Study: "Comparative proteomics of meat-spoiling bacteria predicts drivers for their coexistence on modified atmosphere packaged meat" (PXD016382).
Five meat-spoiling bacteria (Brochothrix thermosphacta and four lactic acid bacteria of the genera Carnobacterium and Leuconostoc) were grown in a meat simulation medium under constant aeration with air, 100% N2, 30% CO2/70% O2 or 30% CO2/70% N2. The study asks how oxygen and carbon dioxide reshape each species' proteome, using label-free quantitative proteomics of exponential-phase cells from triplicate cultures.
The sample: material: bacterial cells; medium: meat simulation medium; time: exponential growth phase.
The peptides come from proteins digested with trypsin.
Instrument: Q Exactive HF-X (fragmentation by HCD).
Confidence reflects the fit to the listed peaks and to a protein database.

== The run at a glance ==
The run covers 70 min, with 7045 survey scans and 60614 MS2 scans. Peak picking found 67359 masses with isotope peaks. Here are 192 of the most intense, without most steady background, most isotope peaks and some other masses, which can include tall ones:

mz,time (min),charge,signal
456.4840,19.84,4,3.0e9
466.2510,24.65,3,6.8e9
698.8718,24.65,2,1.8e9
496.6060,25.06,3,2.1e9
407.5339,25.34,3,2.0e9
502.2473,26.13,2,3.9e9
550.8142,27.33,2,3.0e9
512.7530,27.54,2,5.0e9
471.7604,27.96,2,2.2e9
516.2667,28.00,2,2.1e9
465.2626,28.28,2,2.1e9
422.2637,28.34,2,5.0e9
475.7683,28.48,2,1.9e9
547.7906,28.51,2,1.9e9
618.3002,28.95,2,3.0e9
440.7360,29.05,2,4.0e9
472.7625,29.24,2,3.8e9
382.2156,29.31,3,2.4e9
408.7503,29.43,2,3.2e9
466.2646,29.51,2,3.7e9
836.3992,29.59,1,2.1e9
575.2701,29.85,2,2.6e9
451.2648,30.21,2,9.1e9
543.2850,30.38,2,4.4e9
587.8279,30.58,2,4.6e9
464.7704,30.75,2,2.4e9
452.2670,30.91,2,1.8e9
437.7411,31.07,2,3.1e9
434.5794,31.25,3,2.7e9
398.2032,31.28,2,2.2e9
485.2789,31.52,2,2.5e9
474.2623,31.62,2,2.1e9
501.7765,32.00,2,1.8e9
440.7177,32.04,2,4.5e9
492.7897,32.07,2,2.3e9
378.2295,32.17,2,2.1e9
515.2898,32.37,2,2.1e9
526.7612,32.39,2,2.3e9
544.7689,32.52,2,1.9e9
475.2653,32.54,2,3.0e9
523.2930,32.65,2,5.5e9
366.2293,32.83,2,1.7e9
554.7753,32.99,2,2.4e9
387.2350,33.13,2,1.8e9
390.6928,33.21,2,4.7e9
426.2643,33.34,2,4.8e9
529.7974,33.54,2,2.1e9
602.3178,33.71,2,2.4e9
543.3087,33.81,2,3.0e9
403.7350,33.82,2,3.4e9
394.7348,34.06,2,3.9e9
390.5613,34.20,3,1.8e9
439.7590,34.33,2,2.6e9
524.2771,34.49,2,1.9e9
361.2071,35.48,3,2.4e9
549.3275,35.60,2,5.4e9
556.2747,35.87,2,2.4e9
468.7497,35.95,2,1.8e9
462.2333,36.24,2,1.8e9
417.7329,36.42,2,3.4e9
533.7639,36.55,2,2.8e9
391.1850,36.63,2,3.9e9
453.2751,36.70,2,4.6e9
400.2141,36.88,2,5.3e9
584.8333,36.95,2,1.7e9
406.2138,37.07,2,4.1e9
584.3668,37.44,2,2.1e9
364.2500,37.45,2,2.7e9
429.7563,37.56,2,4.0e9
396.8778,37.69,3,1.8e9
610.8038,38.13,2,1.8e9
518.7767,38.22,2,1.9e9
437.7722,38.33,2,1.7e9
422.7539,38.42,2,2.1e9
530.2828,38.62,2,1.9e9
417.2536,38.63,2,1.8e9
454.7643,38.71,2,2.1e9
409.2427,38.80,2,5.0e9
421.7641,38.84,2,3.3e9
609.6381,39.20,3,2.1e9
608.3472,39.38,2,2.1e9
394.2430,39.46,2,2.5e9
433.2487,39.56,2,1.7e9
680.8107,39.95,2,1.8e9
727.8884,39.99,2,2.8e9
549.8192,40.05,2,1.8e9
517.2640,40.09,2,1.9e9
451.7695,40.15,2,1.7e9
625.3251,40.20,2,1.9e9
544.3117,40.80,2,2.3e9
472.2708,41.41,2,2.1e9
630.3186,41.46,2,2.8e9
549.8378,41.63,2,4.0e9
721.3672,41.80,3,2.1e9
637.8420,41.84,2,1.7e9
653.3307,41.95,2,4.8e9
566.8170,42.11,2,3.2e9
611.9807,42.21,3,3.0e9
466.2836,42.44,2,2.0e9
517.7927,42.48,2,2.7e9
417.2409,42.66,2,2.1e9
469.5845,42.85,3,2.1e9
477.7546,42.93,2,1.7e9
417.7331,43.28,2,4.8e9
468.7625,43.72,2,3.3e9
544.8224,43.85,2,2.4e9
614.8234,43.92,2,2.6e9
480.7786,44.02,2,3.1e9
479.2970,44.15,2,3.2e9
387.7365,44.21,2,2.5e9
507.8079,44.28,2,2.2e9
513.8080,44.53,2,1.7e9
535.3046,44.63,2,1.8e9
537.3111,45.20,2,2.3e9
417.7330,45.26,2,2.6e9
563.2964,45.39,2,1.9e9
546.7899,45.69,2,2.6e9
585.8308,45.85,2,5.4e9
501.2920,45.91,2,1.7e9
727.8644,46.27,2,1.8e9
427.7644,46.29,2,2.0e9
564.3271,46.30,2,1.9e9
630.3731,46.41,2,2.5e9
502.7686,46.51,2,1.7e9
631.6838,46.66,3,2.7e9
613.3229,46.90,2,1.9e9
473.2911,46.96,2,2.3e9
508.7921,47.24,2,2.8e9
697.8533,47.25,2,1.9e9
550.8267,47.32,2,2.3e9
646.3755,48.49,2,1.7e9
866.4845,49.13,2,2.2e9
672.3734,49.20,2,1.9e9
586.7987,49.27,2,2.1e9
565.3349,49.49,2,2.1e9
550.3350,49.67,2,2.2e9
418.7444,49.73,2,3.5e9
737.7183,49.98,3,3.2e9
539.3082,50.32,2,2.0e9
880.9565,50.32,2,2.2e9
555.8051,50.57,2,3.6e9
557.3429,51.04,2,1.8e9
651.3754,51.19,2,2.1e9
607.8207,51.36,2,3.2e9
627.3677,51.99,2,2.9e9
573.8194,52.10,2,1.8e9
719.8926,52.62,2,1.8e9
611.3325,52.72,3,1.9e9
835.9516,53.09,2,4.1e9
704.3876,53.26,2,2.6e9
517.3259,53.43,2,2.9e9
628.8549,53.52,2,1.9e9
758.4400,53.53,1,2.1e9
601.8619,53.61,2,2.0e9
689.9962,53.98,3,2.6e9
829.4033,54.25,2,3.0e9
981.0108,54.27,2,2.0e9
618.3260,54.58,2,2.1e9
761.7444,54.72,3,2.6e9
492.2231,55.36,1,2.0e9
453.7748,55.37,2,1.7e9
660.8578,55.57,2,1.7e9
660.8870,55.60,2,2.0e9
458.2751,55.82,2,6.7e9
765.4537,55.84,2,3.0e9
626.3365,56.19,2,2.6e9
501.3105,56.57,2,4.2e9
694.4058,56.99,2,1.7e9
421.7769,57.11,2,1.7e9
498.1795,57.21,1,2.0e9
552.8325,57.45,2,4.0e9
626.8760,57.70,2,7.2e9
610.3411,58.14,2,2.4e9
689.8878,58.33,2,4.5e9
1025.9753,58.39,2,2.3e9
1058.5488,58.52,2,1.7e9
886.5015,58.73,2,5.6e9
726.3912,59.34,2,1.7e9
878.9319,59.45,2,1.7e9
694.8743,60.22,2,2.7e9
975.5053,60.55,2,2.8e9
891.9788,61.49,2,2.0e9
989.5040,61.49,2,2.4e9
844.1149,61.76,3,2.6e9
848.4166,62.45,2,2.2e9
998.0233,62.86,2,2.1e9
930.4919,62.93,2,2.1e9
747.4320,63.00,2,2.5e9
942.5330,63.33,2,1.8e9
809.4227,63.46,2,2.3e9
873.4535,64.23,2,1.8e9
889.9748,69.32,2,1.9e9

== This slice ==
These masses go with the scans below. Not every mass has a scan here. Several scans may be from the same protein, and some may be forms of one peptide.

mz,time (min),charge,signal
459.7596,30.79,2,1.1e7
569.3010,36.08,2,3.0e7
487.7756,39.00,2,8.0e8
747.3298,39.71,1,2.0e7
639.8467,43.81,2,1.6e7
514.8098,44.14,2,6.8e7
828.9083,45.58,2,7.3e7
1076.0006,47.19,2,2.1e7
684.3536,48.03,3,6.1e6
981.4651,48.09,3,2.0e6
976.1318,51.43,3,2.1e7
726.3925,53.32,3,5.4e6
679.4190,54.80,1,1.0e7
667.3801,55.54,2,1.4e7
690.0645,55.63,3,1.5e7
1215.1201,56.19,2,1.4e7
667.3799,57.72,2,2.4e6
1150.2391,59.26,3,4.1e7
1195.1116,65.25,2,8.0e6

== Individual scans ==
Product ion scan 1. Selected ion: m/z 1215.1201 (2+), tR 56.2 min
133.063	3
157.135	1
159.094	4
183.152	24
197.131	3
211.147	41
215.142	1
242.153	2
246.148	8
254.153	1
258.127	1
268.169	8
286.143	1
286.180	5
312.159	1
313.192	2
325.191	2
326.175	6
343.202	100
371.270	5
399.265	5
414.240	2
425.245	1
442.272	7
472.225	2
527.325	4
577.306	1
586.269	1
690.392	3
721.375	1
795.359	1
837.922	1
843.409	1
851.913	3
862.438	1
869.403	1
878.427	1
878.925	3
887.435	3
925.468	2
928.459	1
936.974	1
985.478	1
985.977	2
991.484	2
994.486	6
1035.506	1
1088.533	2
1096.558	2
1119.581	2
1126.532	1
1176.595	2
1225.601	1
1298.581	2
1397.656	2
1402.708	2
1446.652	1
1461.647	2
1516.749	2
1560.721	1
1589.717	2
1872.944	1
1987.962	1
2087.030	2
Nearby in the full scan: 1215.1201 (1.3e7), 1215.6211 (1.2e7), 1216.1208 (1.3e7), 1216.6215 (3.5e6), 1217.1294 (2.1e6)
Annotated peaks:
133.063	y_1
246.148	y_2
343.202	y_3
442.272	y_4
215.142	b_2
286.180	b_3
399.265	b_4
527.325	b_5
690.392	b_6
862.438	b_8
991.484	b_9
1119.581	b_10
1176.595	b_11
1402.708	b_13
1516.749	b_14
851.913	b_15 2+
887.435	b_16 2+
1872.944	b_17
936.974	b_17 2+
1987.962	b_18
994.486	b_18 2+
2087.030	b_19
325.191	y_3-H2O
326.175	y_3-NH3
425.245	y_4-NH3
197.131	b_2-H2O
268.169	b_3-H2O
843.409	b_15-NH3 2+
878.427	b_16-H2O 2+
878.925	b_16-NH3 2+
928.459	b_17-NH3 2+
985.478	b_18-H2O 2+
985.977	b_18-NH3 2+
1035.506	b_19-NH3 2+
371.270	a_4
183.152	int PL-CO
211.147	int PL
242.153	int IQ
258.127	int WA
286.143	int AVD
312.159	int DVP
313.192	int AIQ
414.240	int TAIQ
472.225	int WAVD
159.094	W immonium
Peptide call: LTAIQYGDEKGPENWAVDVPLN (very high)
From: Branched-chain-amino-acid aminotransferase (KIJ12_02605, A0A9Q3XTU0)

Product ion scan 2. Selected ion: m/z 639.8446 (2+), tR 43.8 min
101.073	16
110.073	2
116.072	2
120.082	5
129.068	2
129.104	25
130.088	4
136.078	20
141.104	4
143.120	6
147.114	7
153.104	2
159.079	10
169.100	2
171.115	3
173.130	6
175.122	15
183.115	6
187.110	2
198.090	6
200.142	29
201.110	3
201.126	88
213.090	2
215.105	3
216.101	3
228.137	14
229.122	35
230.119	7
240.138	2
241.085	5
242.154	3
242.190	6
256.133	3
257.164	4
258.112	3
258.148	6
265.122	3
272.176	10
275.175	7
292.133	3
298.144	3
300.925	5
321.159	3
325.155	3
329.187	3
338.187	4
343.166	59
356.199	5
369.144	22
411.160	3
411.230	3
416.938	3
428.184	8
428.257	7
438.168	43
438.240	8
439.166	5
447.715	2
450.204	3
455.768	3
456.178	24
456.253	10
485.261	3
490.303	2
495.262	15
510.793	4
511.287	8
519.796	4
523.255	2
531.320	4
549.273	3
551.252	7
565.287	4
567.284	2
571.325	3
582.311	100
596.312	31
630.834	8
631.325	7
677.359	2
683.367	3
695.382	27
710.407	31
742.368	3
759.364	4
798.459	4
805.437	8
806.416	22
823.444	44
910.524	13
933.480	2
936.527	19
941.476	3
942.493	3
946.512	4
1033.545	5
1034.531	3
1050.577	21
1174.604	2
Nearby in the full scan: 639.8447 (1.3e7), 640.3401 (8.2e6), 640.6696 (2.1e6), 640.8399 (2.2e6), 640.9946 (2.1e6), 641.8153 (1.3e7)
Annotated peaks:
147.114	y_1
275.175	y_2
438.240	y_3
495.262	y_4
596.312	y_5
695.382	y_6
823.444	y_7
936.527	y_8
1050.577	y_9
229.122	b_2
343.166	b_3
456.253	b_4
129.104	y_1-H2O
130.088	y_1-NH3
257.164	y_2-H2O
258.148	y_2-NH3
805.437	y_7-H2O
806.416	y_7-NH3
1033.545	y_9-NH3
325.155	b_3-H2O
567.284	b_5-NH3
201.126	a_2
428.257	a_4
630.834	parent-H2O 2+
159.079	int TG
200.142	int IN-CO
228.137	int IN
242.154	int IQ
292.133	int YQ
329.187	int QVT
356.199	int NIQ
450.204	int TGYQ
101.073	Q immonium
136.078	Y immonium
Peptide call: DINIQVTGYQK (very high)
From: Thiol reductant ABC exporter subunit CydD (cydD, A0A9Q3SWM3)

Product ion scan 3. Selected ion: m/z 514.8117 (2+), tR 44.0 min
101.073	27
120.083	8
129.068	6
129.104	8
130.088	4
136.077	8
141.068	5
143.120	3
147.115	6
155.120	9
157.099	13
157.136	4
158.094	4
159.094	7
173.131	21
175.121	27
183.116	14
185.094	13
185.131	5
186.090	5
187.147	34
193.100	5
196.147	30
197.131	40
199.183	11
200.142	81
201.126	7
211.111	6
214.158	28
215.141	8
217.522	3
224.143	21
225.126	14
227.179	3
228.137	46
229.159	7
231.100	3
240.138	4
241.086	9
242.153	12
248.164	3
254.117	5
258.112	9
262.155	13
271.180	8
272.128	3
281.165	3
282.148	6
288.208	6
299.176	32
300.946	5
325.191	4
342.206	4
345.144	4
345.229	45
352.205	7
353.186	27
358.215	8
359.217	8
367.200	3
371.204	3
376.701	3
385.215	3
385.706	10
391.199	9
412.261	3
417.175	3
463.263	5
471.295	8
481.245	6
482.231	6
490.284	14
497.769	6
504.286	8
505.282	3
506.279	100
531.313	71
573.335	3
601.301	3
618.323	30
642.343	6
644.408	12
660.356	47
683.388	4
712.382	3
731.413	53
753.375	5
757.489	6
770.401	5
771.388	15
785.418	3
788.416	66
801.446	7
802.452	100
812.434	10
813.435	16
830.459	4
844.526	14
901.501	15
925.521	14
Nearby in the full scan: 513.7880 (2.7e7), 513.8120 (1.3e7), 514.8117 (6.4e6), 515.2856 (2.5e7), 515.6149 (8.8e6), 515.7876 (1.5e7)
Annotated peaks:
147.115	y_1
248.164	y_2
644.408	y_6
757.489	y_7
844.526	y_8
471.295	y_9 2+
185.094	b_2
272.128	b_3
385.215	b_4
129.104	y_1-H2O
130.088	y_1-NH3
254.117	b_3-H2O
367.200	b_4-H2O
157.099	a_2
Peptide call: SPSILPSVTK (high)
From: Branched-chain-amino-acid aminotransferase (KIJ12_02605, A0A9Q3XTU0)
Another precursor seems to contribute: NLALNIESR/2 at m/z 515.30, with y_1 175.121, b_2 228.137, y_2 262.155, b_3 299.176, y_3 391.199, b_4 412.261, y_4 504.286, y_6 731.413, y_7 802.452

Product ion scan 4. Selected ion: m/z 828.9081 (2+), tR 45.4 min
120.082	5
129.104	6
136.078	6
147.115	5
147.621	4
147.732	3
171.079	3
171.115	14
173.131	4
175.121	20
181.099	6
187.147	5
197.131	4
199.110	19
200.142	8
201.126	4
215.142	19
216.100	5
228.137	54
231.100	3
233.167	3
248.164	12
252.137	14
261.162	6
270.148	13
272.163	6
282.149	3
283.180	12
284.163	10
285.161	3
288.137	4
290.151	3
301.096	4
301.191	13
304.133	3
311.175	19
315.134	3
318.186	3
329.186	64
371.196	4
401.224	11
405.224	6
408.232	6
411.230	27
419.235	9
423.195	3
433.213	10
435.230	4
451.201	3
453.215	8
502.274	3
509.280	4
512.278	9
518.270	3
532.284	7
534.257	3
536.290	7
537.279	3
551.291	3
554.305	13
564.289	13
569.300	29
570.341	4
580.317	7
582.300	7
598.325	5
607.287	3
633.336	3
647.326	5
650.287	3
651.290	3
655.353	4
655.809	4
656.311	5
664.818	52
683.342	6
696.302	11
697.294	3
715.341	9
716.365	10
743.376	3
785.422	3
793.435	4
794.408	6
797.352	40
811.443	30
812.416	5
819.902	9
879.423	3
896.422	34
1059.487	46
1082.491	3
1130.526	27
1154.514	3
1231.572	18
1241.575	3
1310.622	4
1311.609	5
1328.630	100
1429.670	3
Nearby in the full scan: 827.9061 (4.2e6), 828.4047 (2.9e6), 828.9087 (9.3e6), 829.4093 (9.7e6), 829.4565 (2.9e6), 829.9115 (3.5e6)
Annotated peaks:
175.121	y_1
290.151	y_2
453.215	y_3
696.302	y_5
797.352	y_6
896.422	y_7
1059.487	y_8
1130.526	y_9
1231.572	y_10
1328.630	y_11
664.818	y_11 2+
1429.670	y_12
715.341	y_12 2+
228.137	b_3
329.186	b_4
598.325	b_7
607.287	y_10-H2O 2+
1310.622	y_11-H2O
1311.609	y_11-NH3
655.809	y_11-H2O 2+
656.311	y_11-NH3 2+
311.175	b_4-H2O
408.232	b_5-H2O
509.280	b_6-H2O
580.317	b_7-H2O
743.376	b_8-H2O
200.142	a_3
301.191	a_4
819.902	parent-H2O 2+
171.115	int GL
173.131	int VT-CO
181.099	int TP-H2O
187.147	int LT-CO
197.131	int LT-H2O
199.110	int TP
201.126	int VT
215.142	int LT
216.100	int TN
252.137	int PTA-H2O
270.148	int PTA
272.163	int GLT
371.196	int TPTA
433.213	int PTAY
435.230	int TAYV
532.284	int PTAYV
633.336	int PTAYVT
136.078	Y immonium
Peptide call: GGLTPTAYVTNEYDR (very high)
From: Branched-chain-amino-acid aminotransferase (KIJ12_02605, A0A9Q3XTU0)

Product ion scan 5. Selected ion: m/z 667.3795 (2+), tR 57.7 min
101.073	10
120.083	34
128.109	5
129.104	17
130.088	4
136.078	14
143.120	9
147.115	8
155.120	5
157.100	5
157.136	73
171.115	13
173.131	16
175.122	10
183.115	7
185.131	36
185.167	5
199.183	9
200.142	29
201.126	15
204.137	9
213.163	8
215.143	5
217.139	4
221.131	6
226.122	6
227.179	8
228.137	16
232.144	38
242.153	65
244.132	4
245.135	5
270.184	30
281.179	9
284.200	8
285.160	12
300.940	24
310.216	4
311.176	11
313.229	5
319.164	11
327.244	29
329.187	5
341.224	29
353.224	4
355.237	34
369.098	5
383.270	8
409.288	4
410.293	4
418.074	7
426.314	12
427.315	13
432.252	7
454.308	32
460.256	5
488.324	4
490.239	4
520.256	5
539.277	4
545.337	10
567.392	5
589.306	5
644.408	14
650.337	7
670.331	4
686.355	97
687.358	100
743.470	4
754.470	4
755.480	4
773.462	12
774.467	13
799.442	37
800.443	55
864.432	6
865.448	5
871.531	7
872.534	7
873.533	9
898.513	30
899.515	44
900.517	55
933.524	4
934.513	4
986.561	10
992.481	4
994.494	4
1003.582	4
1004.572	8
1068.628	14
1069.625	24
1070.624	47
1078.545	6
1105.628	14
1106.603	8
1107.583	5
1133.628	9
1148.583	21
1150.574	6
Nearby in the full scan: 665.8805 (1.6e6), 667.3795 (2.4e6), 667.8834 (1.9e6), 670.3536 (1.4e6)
Annotated peaks:
147.115	y_1
204.137	y_2
319.164	y_3
432.252	y_4
545.337	y_5
644.408	y_6
743.470	y_7
871.531	y_8
986.561	y_9
1133.628	y_10
201.126	b_2
129.104	y_1-H2O
130.088	y_1-NH3
183.115	b_2-H2O
173.131	a_2
101.073	Q immonium
120.083	F immonium
Peptide call: VTFDQVVLIDGK (high)
From: Large ribosomal subunit protein bL21 (rplU, A0A9Q3SW71)
Another precursor seems to contribute: NLTMVGLDVTLR/2 at m/z 666.38, with y_1 175.122, b_2 228.137, b_3 329.187, y_4 488.324, y_7 773.462, y_8 872.534

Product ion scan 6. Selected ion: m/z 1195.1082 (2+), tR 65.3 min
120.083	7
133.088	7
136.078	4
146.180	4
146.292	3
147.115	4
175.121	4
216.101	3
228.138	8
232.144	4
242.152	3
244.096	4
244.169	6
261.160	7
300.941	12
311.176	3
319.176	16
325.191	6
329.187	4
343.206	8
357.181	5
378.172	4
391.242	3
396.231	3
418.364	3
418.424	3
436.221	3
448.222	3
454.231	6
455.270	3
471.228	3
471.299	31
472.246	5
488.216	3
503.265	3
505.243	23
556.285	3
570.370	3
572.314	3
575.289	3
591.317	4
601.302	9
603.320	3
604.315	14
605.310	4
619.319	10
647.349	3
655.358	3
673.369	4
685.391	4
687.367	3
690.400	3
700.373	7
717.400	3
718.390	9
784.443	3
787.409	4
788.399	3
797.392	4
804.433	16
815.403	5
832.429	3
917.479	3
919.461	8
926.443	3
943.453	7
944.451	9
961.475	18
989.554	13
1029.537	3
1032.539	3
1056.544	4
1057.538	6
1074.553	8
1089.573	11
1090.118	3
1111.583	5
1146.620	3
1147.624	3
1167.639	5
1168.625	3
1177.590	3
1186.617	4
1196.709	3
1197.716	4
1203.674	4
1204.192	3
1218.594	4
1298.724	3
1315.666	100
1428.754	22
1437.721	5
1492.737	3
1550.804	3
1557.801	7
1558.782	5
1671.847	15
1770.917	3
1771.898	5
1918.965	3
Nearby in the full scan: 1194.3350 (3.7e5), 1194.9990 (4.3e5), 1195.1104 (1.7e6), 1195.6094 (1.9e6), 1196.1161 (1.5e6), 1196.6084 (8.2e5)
Annotated peaks:
175.121	y_1
232.144	y_2
319.176	y_3
448.222	y_4
505.243	y_5
604.315	y_6
717.400	y_7
804.433	y_8
919.461	y_9
1032.539	y_10
1089.573	y_11
1315.666	y_13
1428.754	y_14
1557.801	y_15
1671.847	y_16
1770.917	y_17
242.152	b_3
343.206	b_4
472.246	b_5
619.319	b_6
718.390	b_7
832.429	b_8
961.475	b_9
1074.553	b_10
488.216	y_5-NH3
787.409	y_8-NH3
325.191	b_4-H2O
454.231	b_5-H2O
601.302	b_6-H2O
700.373	b_7-H2O
815.403	b_8-NH3
943.453	b_9-H2O
944.451	b_9-NH3
1056.544	b_10-H2O
1057.538	b_10-NH3
1186.617	parent-NH3 2+
216.101	int NE-CO
244.096	int NE
357.181	int NEL
378.172	int TEF
120.083	F immonium
Peptide call: AGLTEFVNELPEGLDSIVGESGR (very high)
From: Thiol reductant ABC exporter subunit CydD (cydD, A0A9Q3SWM3)
Another precursor seems to contribute: AITTANIVLFEMNQSWVPINK/2 at m/z 1195.15, with y_1 147.115, y_2 261.160, y_4 471.299, y_5 570.370, b_6 572.314, y_12 1492.737

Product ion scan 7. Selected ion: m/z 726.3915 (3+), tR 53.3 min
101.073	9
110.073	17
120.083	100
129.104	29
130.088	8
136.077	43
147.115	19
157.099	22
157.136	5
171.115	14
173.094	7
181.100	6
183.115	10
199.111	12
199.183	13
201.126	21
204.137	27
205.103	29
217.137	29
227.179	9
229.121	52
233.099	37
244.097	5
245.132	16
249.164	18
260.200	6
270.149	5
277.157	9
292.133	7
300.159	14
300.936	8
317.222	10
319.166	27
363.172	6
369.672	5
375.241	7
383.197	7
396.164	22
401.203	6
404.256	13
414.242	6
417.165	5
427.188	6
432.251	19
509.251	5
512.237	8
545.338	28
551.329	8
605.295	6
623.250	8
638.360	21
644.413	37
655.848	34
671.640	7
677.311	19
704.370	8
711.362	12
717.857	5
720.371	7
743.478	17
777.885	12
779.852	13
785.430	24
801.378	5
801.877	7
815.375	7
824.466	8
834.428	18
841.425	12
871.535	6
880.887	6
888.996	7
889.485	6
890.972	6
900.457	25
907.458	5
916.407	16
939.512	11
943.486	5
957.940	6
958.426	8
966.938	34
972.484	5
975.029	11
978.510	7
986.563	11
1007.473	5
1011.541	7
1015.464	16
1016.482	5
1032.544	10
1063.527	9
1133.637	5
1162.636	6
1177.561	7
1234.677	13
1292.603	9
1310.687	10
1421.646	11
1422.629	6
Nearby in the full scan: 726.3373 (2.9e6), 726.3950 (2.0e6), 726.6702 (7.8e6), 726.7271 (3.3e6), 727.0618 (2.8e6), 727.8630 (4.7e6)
Relative to scan 5, this peptide measures about 843.41 Da heavier. Recurring here: scan 5's y_3, y_4, y_5, y_6, y_7, y_8, y_9 and y_10.
Annotated peaks:
147.115	y_1
204.137	y_2
319.166	y_3
432.251	y_4
545.338	y_5
644.413	y_6
743.478	y_7
871.535	y_8
986.563	y_9
1133.637	y_10
1234.677	y_11
824.466	y_15 2+
939.512	y_17 2+
975.029	y_18 2+
1032.544	y_19 2+
229.121	b_2
300.159	b_3
943.486	b_9
717.857	b_13 2+
129.104	y_1-H2O
130.088	y_1-NH3
414.242	y_4-H2O
383.197	b_4-H2O
512.237	b_5-H2O
978.510	b_18-H2O 2+
201.126	a_2
417.165	int DATE
101.073	Q immonium
120.083	F immonium
Peptide call: LDATEGEKVTFDQVVLIDGK (very high)
From: Large ribosomal subunit protein bL21 (rplU, A0A9Q3SW71)
Another precursor seems to contribute: TMYILDEPTTGLHVDDISR/3 at m/z 726.03, with b_2 233.099, y_3 375.241, b_3 396.164, b_4 509.251, y_5 605.295, y_6 704.370, y_7 841.425, y_9 1011.541, y_12 1310.687

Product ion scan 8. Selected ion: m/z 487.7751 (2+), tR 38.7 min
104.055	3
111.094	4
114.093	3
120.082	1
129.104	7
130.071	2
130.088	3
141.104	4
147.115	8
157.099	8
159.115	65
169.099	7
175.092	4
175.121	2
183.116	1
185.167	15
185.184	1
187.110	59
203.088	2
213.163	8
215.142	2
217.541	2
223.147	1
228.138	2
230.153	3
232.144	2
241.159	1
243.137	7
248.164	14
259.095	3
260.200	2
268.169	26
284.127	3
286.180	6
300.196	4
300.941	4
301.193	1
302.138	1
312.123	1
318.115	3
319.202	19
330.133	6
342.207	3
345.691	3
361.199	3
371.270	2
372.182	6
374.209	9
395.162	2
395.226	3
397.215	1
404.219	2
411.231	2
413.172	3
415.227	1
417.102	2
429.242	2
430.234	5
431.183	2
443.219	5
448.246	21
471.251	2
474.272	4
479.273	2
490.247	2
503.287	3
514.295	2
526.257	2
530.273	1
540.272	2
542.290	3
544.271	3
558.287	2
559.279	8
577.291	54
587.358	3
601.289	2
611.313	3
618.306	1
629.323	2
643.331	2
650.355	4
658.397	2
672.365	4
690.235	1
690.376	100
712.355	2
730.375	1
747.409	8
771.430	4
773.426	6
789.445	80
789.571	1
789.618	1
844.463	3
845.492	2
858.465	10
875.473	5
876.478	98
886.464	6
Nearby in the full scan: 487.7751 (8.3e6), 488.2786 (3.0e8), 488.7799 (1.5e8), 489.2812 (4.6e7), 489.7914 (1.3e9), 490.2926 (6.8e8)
Annotated peaks:
147.115	y_1
404.219	y_4
503.287	y_5
650.355	y_6
747.409	y_7
374.209	y_7 2+
875.473	y_9
157.099	b_2
228.138	b_3
130.088	y_1-NH3
129.104	a_2
120.082	F immonium
Peptide call: VGAPFVEGAK (high)
From: Large ribosomal subunit protein bL21 (rplU, A0A9Q3SW71)
Another precursor seems to contribute: MADAIIEGR/2 at m/z 488.26, with y_1 175.121, b_2 203.088, y_2 232.144, b_3 318.115, y_4 474.272, y_5 587.358, y_6 658.397, y_7 773.426, y_8 844.463

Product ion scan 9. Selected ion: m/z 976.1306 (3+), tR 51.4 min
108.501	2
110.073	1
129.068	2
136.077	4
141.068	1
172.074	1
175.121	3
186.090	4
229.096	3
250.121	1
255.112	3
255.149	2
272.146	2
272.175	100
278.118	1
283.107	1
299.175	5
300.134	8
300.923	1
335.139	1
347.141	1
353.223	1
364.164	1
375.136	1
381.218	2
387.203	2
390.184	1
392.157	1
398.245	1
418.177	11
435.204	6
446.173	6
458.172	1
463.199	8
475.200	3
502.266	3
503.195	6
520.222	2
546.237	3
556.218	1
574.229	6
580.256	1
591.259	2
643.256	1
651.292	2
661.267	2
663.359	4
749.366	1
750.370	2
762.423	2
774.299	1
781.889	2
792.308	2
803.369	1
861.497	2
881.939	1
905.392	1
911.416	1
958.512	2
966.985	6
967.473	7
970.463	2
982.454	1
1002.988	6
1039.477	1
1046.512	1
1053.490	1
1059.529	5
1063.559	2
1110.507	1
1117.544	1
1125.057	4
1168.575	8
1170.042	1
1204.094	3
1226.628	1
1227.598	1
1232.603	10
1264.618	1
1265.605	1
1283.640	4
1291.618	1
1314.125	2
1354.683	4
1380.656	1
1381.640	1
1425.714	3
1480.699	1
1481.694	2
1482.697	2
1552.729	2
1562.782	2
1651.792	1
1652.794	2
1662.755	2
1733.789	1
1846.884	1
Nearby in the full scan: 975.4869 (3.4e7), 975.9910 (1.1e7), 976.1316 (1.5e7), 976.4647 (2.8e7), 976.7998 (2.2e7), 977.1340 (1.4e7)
Annotated peaks:
175.121	y_1
272.175	y_2
387.203	y_3
663.359	y_5
762.423	y_6
861.497	y_7
1063.559	y_9
1226.628	y_10
1283.640	y_11
1354.683	y_12
1425.714	y_13
1562.782	y_14
781.889	y_14 2+
967.473	y_18 2+
1002.988	y_19 2+
1059.529	y_20 2+
1125.057	y_21 2+
1168.575	y_22 2+
1204.094	y_23 2+
1232.603	y_24 2+
1314.125	y_25 2+
129.068	b_2
186.090	b_3
300.134	b_4
463.199	b_5
520.222	b_6
591.259	b_7
255.149	y_2-NH3
958.512	y_8-H2O
1046.512	y_9-NH3
283.107	b_4-NH3
446.173	b_5-NH3
503.195	b_6-NH3
574.229	b_7-NH3
661.267	b_8-NH3
792.308	b_9-NH3
905.392	b_10-NH3
435.204	a_5
970.463	parent-NH3 3+
172.074	int GN
229.096	int GGN
250.121	int NY-CO
278.118	int NY
335.139	int GNY
347.141	int GASM
110.073	H immonium
136.077	Y immonium
Peptide call: AGGNYGASMLAGDQAHAAGYSDVVYLDPR (very high)
From: Branched-chain-amino-acid aminotransferase (KIJ12_02605, A0A9Q3XTU0)

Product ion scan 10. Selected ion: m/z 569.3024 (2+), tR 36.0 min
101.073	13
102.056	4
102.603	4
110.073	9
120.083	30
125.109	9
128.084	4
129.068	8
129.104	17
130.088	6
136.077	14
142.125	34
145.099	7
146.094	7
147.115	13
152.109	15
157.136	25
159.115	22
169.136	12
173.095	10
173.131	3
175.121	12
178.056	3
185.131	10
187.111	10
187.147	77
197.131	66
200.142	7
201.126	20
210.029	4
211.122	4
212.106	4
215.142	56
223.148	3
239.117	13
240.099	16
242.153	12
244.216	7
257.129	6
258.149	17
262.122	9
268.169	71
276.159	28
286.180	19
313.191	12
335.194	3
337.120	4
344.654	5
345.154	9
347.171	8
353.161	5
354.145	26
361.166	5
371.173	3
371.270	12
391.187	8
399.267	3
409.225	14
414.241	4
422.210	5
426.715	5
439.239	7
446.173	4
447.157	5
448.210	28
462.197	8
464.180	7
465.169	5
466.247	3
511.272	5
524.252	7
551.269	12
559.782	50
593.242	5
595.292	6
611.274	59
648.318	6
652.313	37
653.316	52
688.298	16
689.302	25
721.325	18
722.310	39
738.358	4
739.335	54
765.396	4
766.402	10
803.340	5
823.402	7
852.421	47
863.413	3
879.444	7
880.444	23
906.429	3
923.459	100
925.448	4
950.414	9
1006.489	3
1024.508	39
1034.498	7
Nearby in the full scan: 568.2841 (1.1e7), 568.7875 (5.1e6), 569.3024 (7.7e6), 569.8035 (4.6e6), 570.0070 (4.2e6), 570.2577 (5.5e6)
Compared with scan 1, this peptide measures about 1291.64 Da lighter. Recurring here: that scan's b_2, b_3 and b_4.
Annotated peaks:
147.115	y_1
276.159	y_2
391.187	y_3
448.210	y_4
611.274	y_5
739.335	y_6
852.421	y_7
426.715	y_7 2+
923.459	y_8
1024.508	y_9
215.142	b_2
286.180	b_3
399.267	b_4
129.104	y_1-H2O
130.088	y_1-NH3
258.149	y_2-H2O
721.325	y_6-H2O
722.310	y_6-NH3
361.166	y_6-H2O 2+
906.429	y_8-NH3
1006.489	y_9-H2O
197.131	b_2-H2O
268.169	b_3-H2O
187.147	a_2
371.270	a_4
145.099	int TA-CO
157.136	int AI-CO
173.095	int TA
185.131	int AI
242.153	int IQ
313.191	int AIQ
414.241	int TAIQ
464.180	int QYGD
465.169	int YGDE
101.073	Q immonium
102.056	E immonium
136.077	Y immonium
Peptide call: LTAIQYGDEK (very high)
From: Branched-chain-amino-acid aminotransferase (KIJ12_02605, A0A9Q3XTU0)
Another precursor seems to contribute: QQNIGADFSR/2 at m/z 568.29, with y_1 175.121, b_2 257.129, b_3 371.173, y_3 409.225, y_4 524.252, y_5 595.292, y_6 652.313, y_7 765.396, y_8 879.444

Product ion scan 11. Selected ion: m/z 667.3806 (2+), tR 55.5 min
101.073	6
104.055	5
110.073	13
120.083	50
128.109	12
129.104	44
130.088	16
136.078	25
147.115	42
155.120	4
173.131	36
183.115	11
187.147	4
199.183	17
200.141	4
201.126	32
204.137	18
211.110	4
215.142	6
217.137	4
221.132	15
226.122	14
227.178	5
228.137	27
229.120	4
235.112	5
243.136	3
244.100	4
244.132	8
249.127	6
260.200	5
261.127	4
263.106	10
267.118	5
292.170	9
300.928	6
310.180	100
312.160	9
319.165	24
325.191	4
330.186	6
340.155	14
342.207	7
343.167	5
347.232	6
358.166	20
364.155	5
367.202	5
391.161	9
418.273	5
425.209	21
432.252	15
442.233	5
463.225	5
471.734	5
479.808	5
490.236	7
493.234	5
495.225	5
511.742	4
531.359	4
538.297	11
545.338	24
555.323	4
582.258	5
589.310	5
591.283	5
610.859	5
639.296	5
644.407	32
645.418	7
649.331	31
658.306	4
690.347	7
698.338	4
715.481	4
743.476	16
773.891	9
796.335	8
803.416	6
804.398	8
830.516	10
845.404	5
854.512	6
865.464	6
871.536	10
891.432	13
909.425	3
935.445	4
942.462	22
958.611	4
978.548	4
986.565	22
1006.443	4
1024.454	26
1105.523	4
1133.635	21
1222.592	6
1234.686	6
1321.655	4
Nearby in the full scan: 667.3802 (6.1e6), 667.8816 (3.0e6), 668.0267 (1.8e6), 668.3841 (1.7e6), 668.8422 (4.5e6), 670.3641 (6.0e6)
Same precursor as scan 5, but 2 min earlier. Shared peaks include that scan's y_3, y_4, y_5, y_6, y_7, y_8, y_9 and y_10.
Annotated peaks:
147.115	y_1
204.137	y_2
319.165	y_3
432.252	y_4
545.338	y_5
644.407	y_6
743.476	y_7
871.536	y_8
986.565	y_9
1133.635	y_10
1234.686	y_11
201.126	b_2
463.225	b_4
591.283	b_5
129.104	y_1-H2O
130.088	y_1-NH3
854.512	y_8-NH3
183.115	b_2-H2O
330.186	b_3-H2O
173.131	a_2
342.207	int LID
343.167	int DQV
364.155	int TFD
442.233	int DQVV
490.236	int FDQV
101.073	Q immonium
120.083	F immonium
Peptide call: VTFDQVVLIDGK (very high)
From: Large ribosomal subunit protein bL21 (rplU, A0A9Q3SW71)

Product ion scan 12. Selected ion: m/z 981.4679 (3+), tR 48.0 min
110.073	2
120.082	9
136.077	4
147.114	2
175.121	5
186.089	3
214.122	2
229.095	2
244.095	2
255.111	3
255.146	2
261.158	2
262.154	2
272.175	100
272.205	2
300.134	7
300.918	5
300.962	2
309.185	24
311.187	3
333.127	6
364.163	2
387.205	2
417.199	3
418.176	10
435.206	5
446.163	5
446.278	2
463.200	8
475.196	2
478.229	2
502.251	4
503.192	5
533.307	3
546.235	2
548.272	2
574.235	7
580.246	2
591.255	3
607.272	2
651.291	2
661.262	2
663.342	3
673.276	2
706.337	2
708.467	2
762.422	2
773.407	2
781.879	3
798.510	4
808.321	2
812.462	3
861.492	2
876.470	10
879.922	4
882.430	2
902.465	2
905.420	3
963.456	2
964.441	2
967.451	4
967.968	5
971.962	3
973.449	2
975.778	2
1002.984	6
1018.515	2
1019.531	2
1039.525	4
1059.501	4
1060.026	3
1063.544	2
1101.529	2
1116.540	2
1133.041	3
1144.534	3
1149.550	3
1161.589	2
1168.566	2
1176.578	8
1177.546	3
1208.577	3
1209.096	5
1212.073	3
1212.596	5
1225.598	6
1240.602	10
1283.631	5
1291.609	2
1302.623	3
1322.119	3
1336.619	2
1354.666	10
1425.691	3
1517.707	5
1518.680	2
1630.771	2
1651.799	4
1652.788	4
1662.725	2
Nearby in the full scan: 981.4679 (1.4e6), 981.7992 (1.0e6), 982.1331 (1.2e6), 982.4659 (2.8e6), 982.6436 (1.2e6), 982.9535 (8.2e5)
Against scan 9, this peptide measures about 16.01 Da heavier. Shared peaks include that scan's y_7, y_9, y_11, y_12, y_13, y_14 2+, y_18 2+ and y_19 2+. Shifted by that mass, divided by the ion's charge: that scan's y_21 2+ to 1133.041, y_22 2+ to 1176.578, y_24 2+ to 1240.602, y_25 2+ to 1322.119.
Annotated peaks:
175.121	y_1
272.175	y_2
387.205	y_3
663.342	y_5
762.422	y_6
861.492	y_7
1063.544	y_9
1283.631	y_11
1354.666	y_12
1425.691	y_13
781.879	y_14 2+
967.451	y_18 2+
1002.984	y_19 2+
1059.501	y_20 2+
1133.041	y_21 2+
1176.578	y_22 2+
1212.073	y_23 2+
1240.602	y_24 2+
1322.119	y_25 2+
186.089	b_3
300.134	b_4
463.200	b_5
591.255	b_7
255.146	y_2-NH3
1208.577	y_10-H2O
446.163	b_5-NH3
503.192	b_6-NH3
574.235	b_7-NH3
661.262	b_8-NH3
975.778	parent-NH3 3+
229.095	int GGN
244.095	int DQ
110.073	H immonium
136.077	Y immonium
Peptide call: AGGNYGASM(ox)LAGDQAHAAGYSDVVYLDPR (very high)
From: Branched-chain-amino-acid aminotransferase (KIJ12_02605, A0A9Q3XTU0)

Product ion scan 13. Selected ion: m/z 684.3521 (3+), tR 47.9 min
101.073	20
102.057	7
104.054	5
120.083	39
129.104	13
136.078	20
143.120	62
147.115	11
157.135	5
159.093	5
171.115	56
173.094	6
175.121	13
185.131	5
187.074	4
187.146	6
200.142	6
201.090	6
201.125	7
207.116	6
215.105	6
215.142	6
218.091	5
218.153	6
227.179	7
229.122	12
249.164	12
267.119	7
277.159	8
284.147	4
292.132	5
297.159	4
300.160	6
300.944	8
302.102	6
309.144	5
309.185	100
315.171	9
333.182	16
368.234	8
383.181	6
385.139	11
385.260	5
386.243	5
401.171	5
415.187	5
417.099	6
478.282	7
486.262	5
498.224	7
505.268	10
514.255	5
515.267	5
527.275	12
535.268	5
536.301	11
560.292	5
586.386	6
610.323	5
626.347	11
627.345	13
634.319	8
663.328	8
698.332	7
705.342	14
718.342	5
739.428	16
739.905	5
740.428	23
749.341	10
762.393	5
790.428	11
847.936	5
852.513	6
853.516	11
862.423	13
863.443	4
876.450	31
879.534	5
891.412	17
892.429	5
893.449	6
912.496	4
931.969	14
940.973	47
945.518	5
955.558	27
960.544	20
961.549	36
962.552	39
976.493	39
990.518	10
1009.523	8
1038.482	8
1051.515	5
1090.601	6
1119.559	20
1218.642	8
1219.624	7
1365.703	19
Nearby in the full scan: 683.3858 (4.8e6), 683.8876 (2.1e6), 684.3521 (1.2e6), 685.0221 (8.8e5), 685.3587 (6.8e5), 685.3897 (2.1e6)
Annotated peaks:
147.115	y_1
333.182	y_3
634.319	y_6
749.341	y_7
862.423	y_8
990.518	y_9
1119.559	y_10
560.292	y_10 2+
1218.642	y_11
1365.703	y_12
739.905	y_13 2+
790.428	y_14 2+
847.936	y_15 2+
876.450	y_16 2+
940.973	y_17 2+
976.493	y_18 2+
171.115	b_2
300.160	b_3
129.104	y_1-H2O
315.171	y_3-H2O
309.144	y_6-NH3 2+
931.969	y_17-H2O 2+
143.120	a_2
302.102	int EGD
486.262	int EKLD
102.057	E immonium
120.083	F immonium
Peptide call: VAEGDTIFVEKLDATEGEK (very high)
From: Large ribosomal subunit protein bL21 (rplU, A0A9Q3SW71)
Another precursor seems to contribute: VDADLIIVGAHSR/2 at m/z 683.39, with y_1 175.121, b_2 215.105, b_4 401.171, b_5 514.255, y_5 527.275, y_6 626.347, b_6 627.345, y_7 739.428, b_7 740.428, y_8 852.513

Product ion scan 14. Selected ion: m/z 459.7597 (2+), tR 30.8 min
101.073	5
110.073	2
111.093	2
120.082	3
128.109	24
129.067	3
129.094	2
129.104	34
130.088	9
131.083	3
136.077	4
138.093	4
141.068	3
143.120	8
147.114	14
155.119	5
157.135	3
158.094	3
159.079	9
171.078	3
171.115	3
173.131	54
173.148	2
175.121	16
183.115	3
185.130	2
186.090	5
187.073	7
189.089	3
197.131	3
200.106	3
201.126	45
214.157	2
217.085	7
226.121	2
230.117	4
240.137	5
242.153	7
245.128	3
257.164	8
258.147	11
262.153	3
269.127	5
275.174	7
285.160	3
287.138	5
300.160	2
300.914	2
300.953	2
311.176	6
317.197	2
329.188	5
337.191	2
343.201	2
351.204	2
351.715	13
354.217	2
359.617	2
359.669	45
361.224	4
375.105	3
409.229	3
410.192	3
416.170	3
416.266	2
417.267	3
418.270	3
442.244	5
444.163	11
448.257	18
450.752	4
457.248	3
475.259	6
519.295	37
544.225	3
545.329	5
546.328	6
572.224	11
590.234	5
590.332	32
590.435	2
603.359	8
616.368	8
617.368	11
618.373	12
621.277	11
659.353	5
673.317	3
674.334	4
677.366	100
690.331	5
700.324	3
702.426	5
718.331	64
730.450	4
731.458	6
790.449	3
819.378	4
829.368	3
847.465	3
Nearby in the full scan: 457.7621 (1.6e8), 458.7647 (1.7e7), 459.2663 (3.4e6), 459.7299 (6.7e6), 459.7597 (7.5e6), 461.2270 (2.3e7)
Annotated peaks:
175.121	y_1
262.153	y_2
361.224	y_3
448.257	y_4
519.295	y_5
590.332	y_6
677.366	y_7
790.449	y_8
129.067	b_2
242.153	b_3
329.188	b_4
158.094	y_1-NH3
245.128	y_2-NH3
659.353	y_7-H2O
311.176	b_4-H2O
101.073	a_2
214.157	a_3
450.752	parent-H2O 2+
230.117	int SAA
240.137	int GIS-H2O
258.147	int GIS
343.201	int ISAA
Peptide call: AGISAASVSR (very high)
From: Catabolite control protein A (C122C_0561, A0ABM9V128)

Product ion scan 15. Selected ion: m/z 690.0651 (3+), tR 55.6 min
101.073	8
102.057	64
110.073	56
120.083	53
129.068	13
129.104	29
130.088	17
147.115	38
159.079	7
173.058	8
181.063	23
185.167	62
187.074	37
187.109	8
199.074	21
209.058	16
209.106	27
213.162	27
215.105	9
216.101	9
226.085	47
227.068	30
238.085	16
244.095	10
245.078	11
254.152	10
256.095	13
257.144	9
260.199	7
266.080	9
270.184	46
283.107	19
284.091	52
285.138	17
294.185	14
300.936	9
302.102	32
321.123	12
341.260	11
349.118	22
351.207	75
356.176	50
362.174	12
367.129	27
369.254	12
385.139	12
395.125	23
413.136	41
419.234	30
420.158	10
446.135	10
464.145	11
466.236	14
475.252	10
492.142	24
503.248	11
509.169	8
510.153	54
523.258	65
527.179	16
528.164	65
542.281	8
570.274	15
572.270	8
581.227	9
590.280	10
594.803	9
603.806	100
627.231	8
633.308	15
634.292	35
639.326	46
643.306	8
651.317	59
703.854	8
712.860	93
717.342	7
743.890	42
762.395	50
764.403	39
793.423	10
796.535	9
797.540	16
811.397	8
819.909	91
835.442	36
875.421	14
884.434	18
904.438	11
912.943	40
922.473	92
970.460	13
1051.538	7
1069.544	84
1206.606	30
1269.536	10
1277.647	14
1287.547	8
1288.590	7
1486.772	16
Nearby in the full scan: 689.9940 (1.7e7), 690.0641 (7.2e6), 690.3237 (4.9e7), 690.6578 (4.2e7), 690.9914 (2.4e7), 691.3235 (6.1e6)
Annotated peaks:
147.115	y_1
260.199	y_2
1486.772	y_13
743.890	y_13 2+
793.423	y_14 2+
213.162	b_2
270.184	b_3
369.254	b_4
129.104	y_1-H2O
130.088	y_1-NH3
185.167	a_2
341.260	a_4
102.057	E immonium
110.073	H immonium
120.083	F immonium
Peptide call: VIGVLVPTTHTNFADEIIK at M+1 (high)
From: Catabolite control protein A (C122C_0561, A0ABM9V128)

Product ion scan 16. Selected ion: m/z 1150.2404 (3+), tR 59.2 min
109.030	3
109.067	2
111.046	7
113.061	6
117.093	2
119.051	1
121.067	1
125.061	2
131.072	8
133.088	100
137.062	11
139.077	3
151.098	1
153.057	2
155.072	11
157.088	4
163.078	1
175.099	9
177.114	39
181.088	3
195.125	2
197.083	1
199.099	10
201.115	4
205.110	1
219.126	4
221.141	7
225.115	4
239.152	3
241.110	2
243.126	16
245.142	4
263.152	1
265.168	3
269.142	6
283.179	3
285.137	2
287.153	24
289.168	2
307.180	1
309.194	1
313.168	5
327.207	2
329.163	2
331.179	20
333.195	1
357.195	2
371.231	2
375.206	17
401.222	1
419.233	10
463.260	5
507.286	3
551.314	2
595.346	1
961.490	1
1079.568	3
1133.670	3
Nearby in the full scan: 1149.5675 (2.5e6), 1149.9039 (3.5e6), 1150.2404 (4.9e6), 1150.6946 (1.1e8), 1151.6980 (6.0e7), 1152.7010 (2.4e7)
Annotated peaks:
1079.568	y_20 2+
Peptide call: WSEGGLETDSNIPVNEAATGLHYGQNIFEGLK at M+2 (low)
From: Branched-chain-amino-acid aminotransferase (KIJ12_02605, A0A9Q3XTU0), if the peptide is right

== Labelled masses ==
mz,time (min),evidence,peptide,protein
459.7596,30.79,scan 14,AGISAASVSR,Catabolite control protein A (A0ABM9V128)
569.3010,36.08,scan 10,LTAIQYGDEK,Branched-chain-amino-acid aminotransferase (A0A9Q3XTU0)
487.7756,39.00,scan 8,VGAPFVEGAK,rplU
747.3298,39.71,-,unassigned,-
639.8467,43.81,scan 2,DINIQVTGYQK,cydD
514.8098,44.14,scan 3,SPSILPSVTK,Branched-chain-amino-acid aminotransferase (A0A9Q3XTU0)
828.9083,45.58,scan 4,GGLTPTAYVTNEYDR,Branched-chain-amino-acid aminotransferase (A0A9Q3XTU0)
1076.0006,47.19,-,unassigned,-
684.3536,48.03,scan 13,VAEGDTIFVEKLDATEGEK,rplU
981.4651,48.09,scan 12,AGGNYGASM(ox)LAGDQAHAAGYSDVVYLDPR,Branched-chain-amino-acid aminotransferase (A0A9Q3XTU0)
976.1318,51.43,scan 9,AGGNYGASMLAGDQAHAAGYSDVVYLDPR,Branched-chain-amino-acid aminotransferase (A0A9Q3XTU0)
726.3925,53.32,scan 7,LDATEGEKVTFDQVVLIDGK,rplU
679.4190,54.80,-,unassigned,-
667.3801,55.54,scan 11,VTFDQVVLIDGK,rplU
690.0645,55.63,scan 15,VIGVLVPTTHTNFADEIIK at M+1,Catabolite control protein A (A0ABM9V128)
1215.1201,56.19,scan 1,LTAIQYGDEKGPENWAVDVPLN,Branched-chain-amino-acid aminotransferase (A0A9Q3XTU0)
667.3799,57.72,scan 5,VTFDQVVLIDGK,rplU
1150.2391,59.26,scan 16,WSEGGLETDSNIPVNEAATGLHYGQNIFEGLK at M+2 (only a guess),"Branched-chain-amino-acid aminotransferase (A0A9Q3XTU0), if the peptide is right"
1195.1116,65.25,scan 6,AGLTEFVNELPEGLDSIVGESGR,cydD

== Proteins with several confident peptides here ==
- Scans 1, 3, 4, 9, 10 and 12: 5 peptides of Branched-chain-amino-acid aminotransferase (KIJ12_02605, A0A9Q3XTU0). These scans cover residues 165-179, 190-218, 245-254 and 325-346 of its 346 residues. Scan 16 may belong here too.
- Scans 2 and 6: 2 peptides of Thiol reductant ABC exporter subunit CydD (cydD, A0A9Q3SWM3). These scans cover residues 350-360 and 445-467 of its 572 residues.
- Scans 5, 7, 8, 11 and 13: 4 peptides of Large ribosomal subunit protein bL21 (rplU, A0A9Q3SW71). These scans cover residues 15-55 of its 99 residues.
- Scans 14 and 15: 2 peptides of Catabolite control protein A (C122C_0561, A0ABM9V128). These scans cover residues 12-21 and 62-80 of its 330 residues.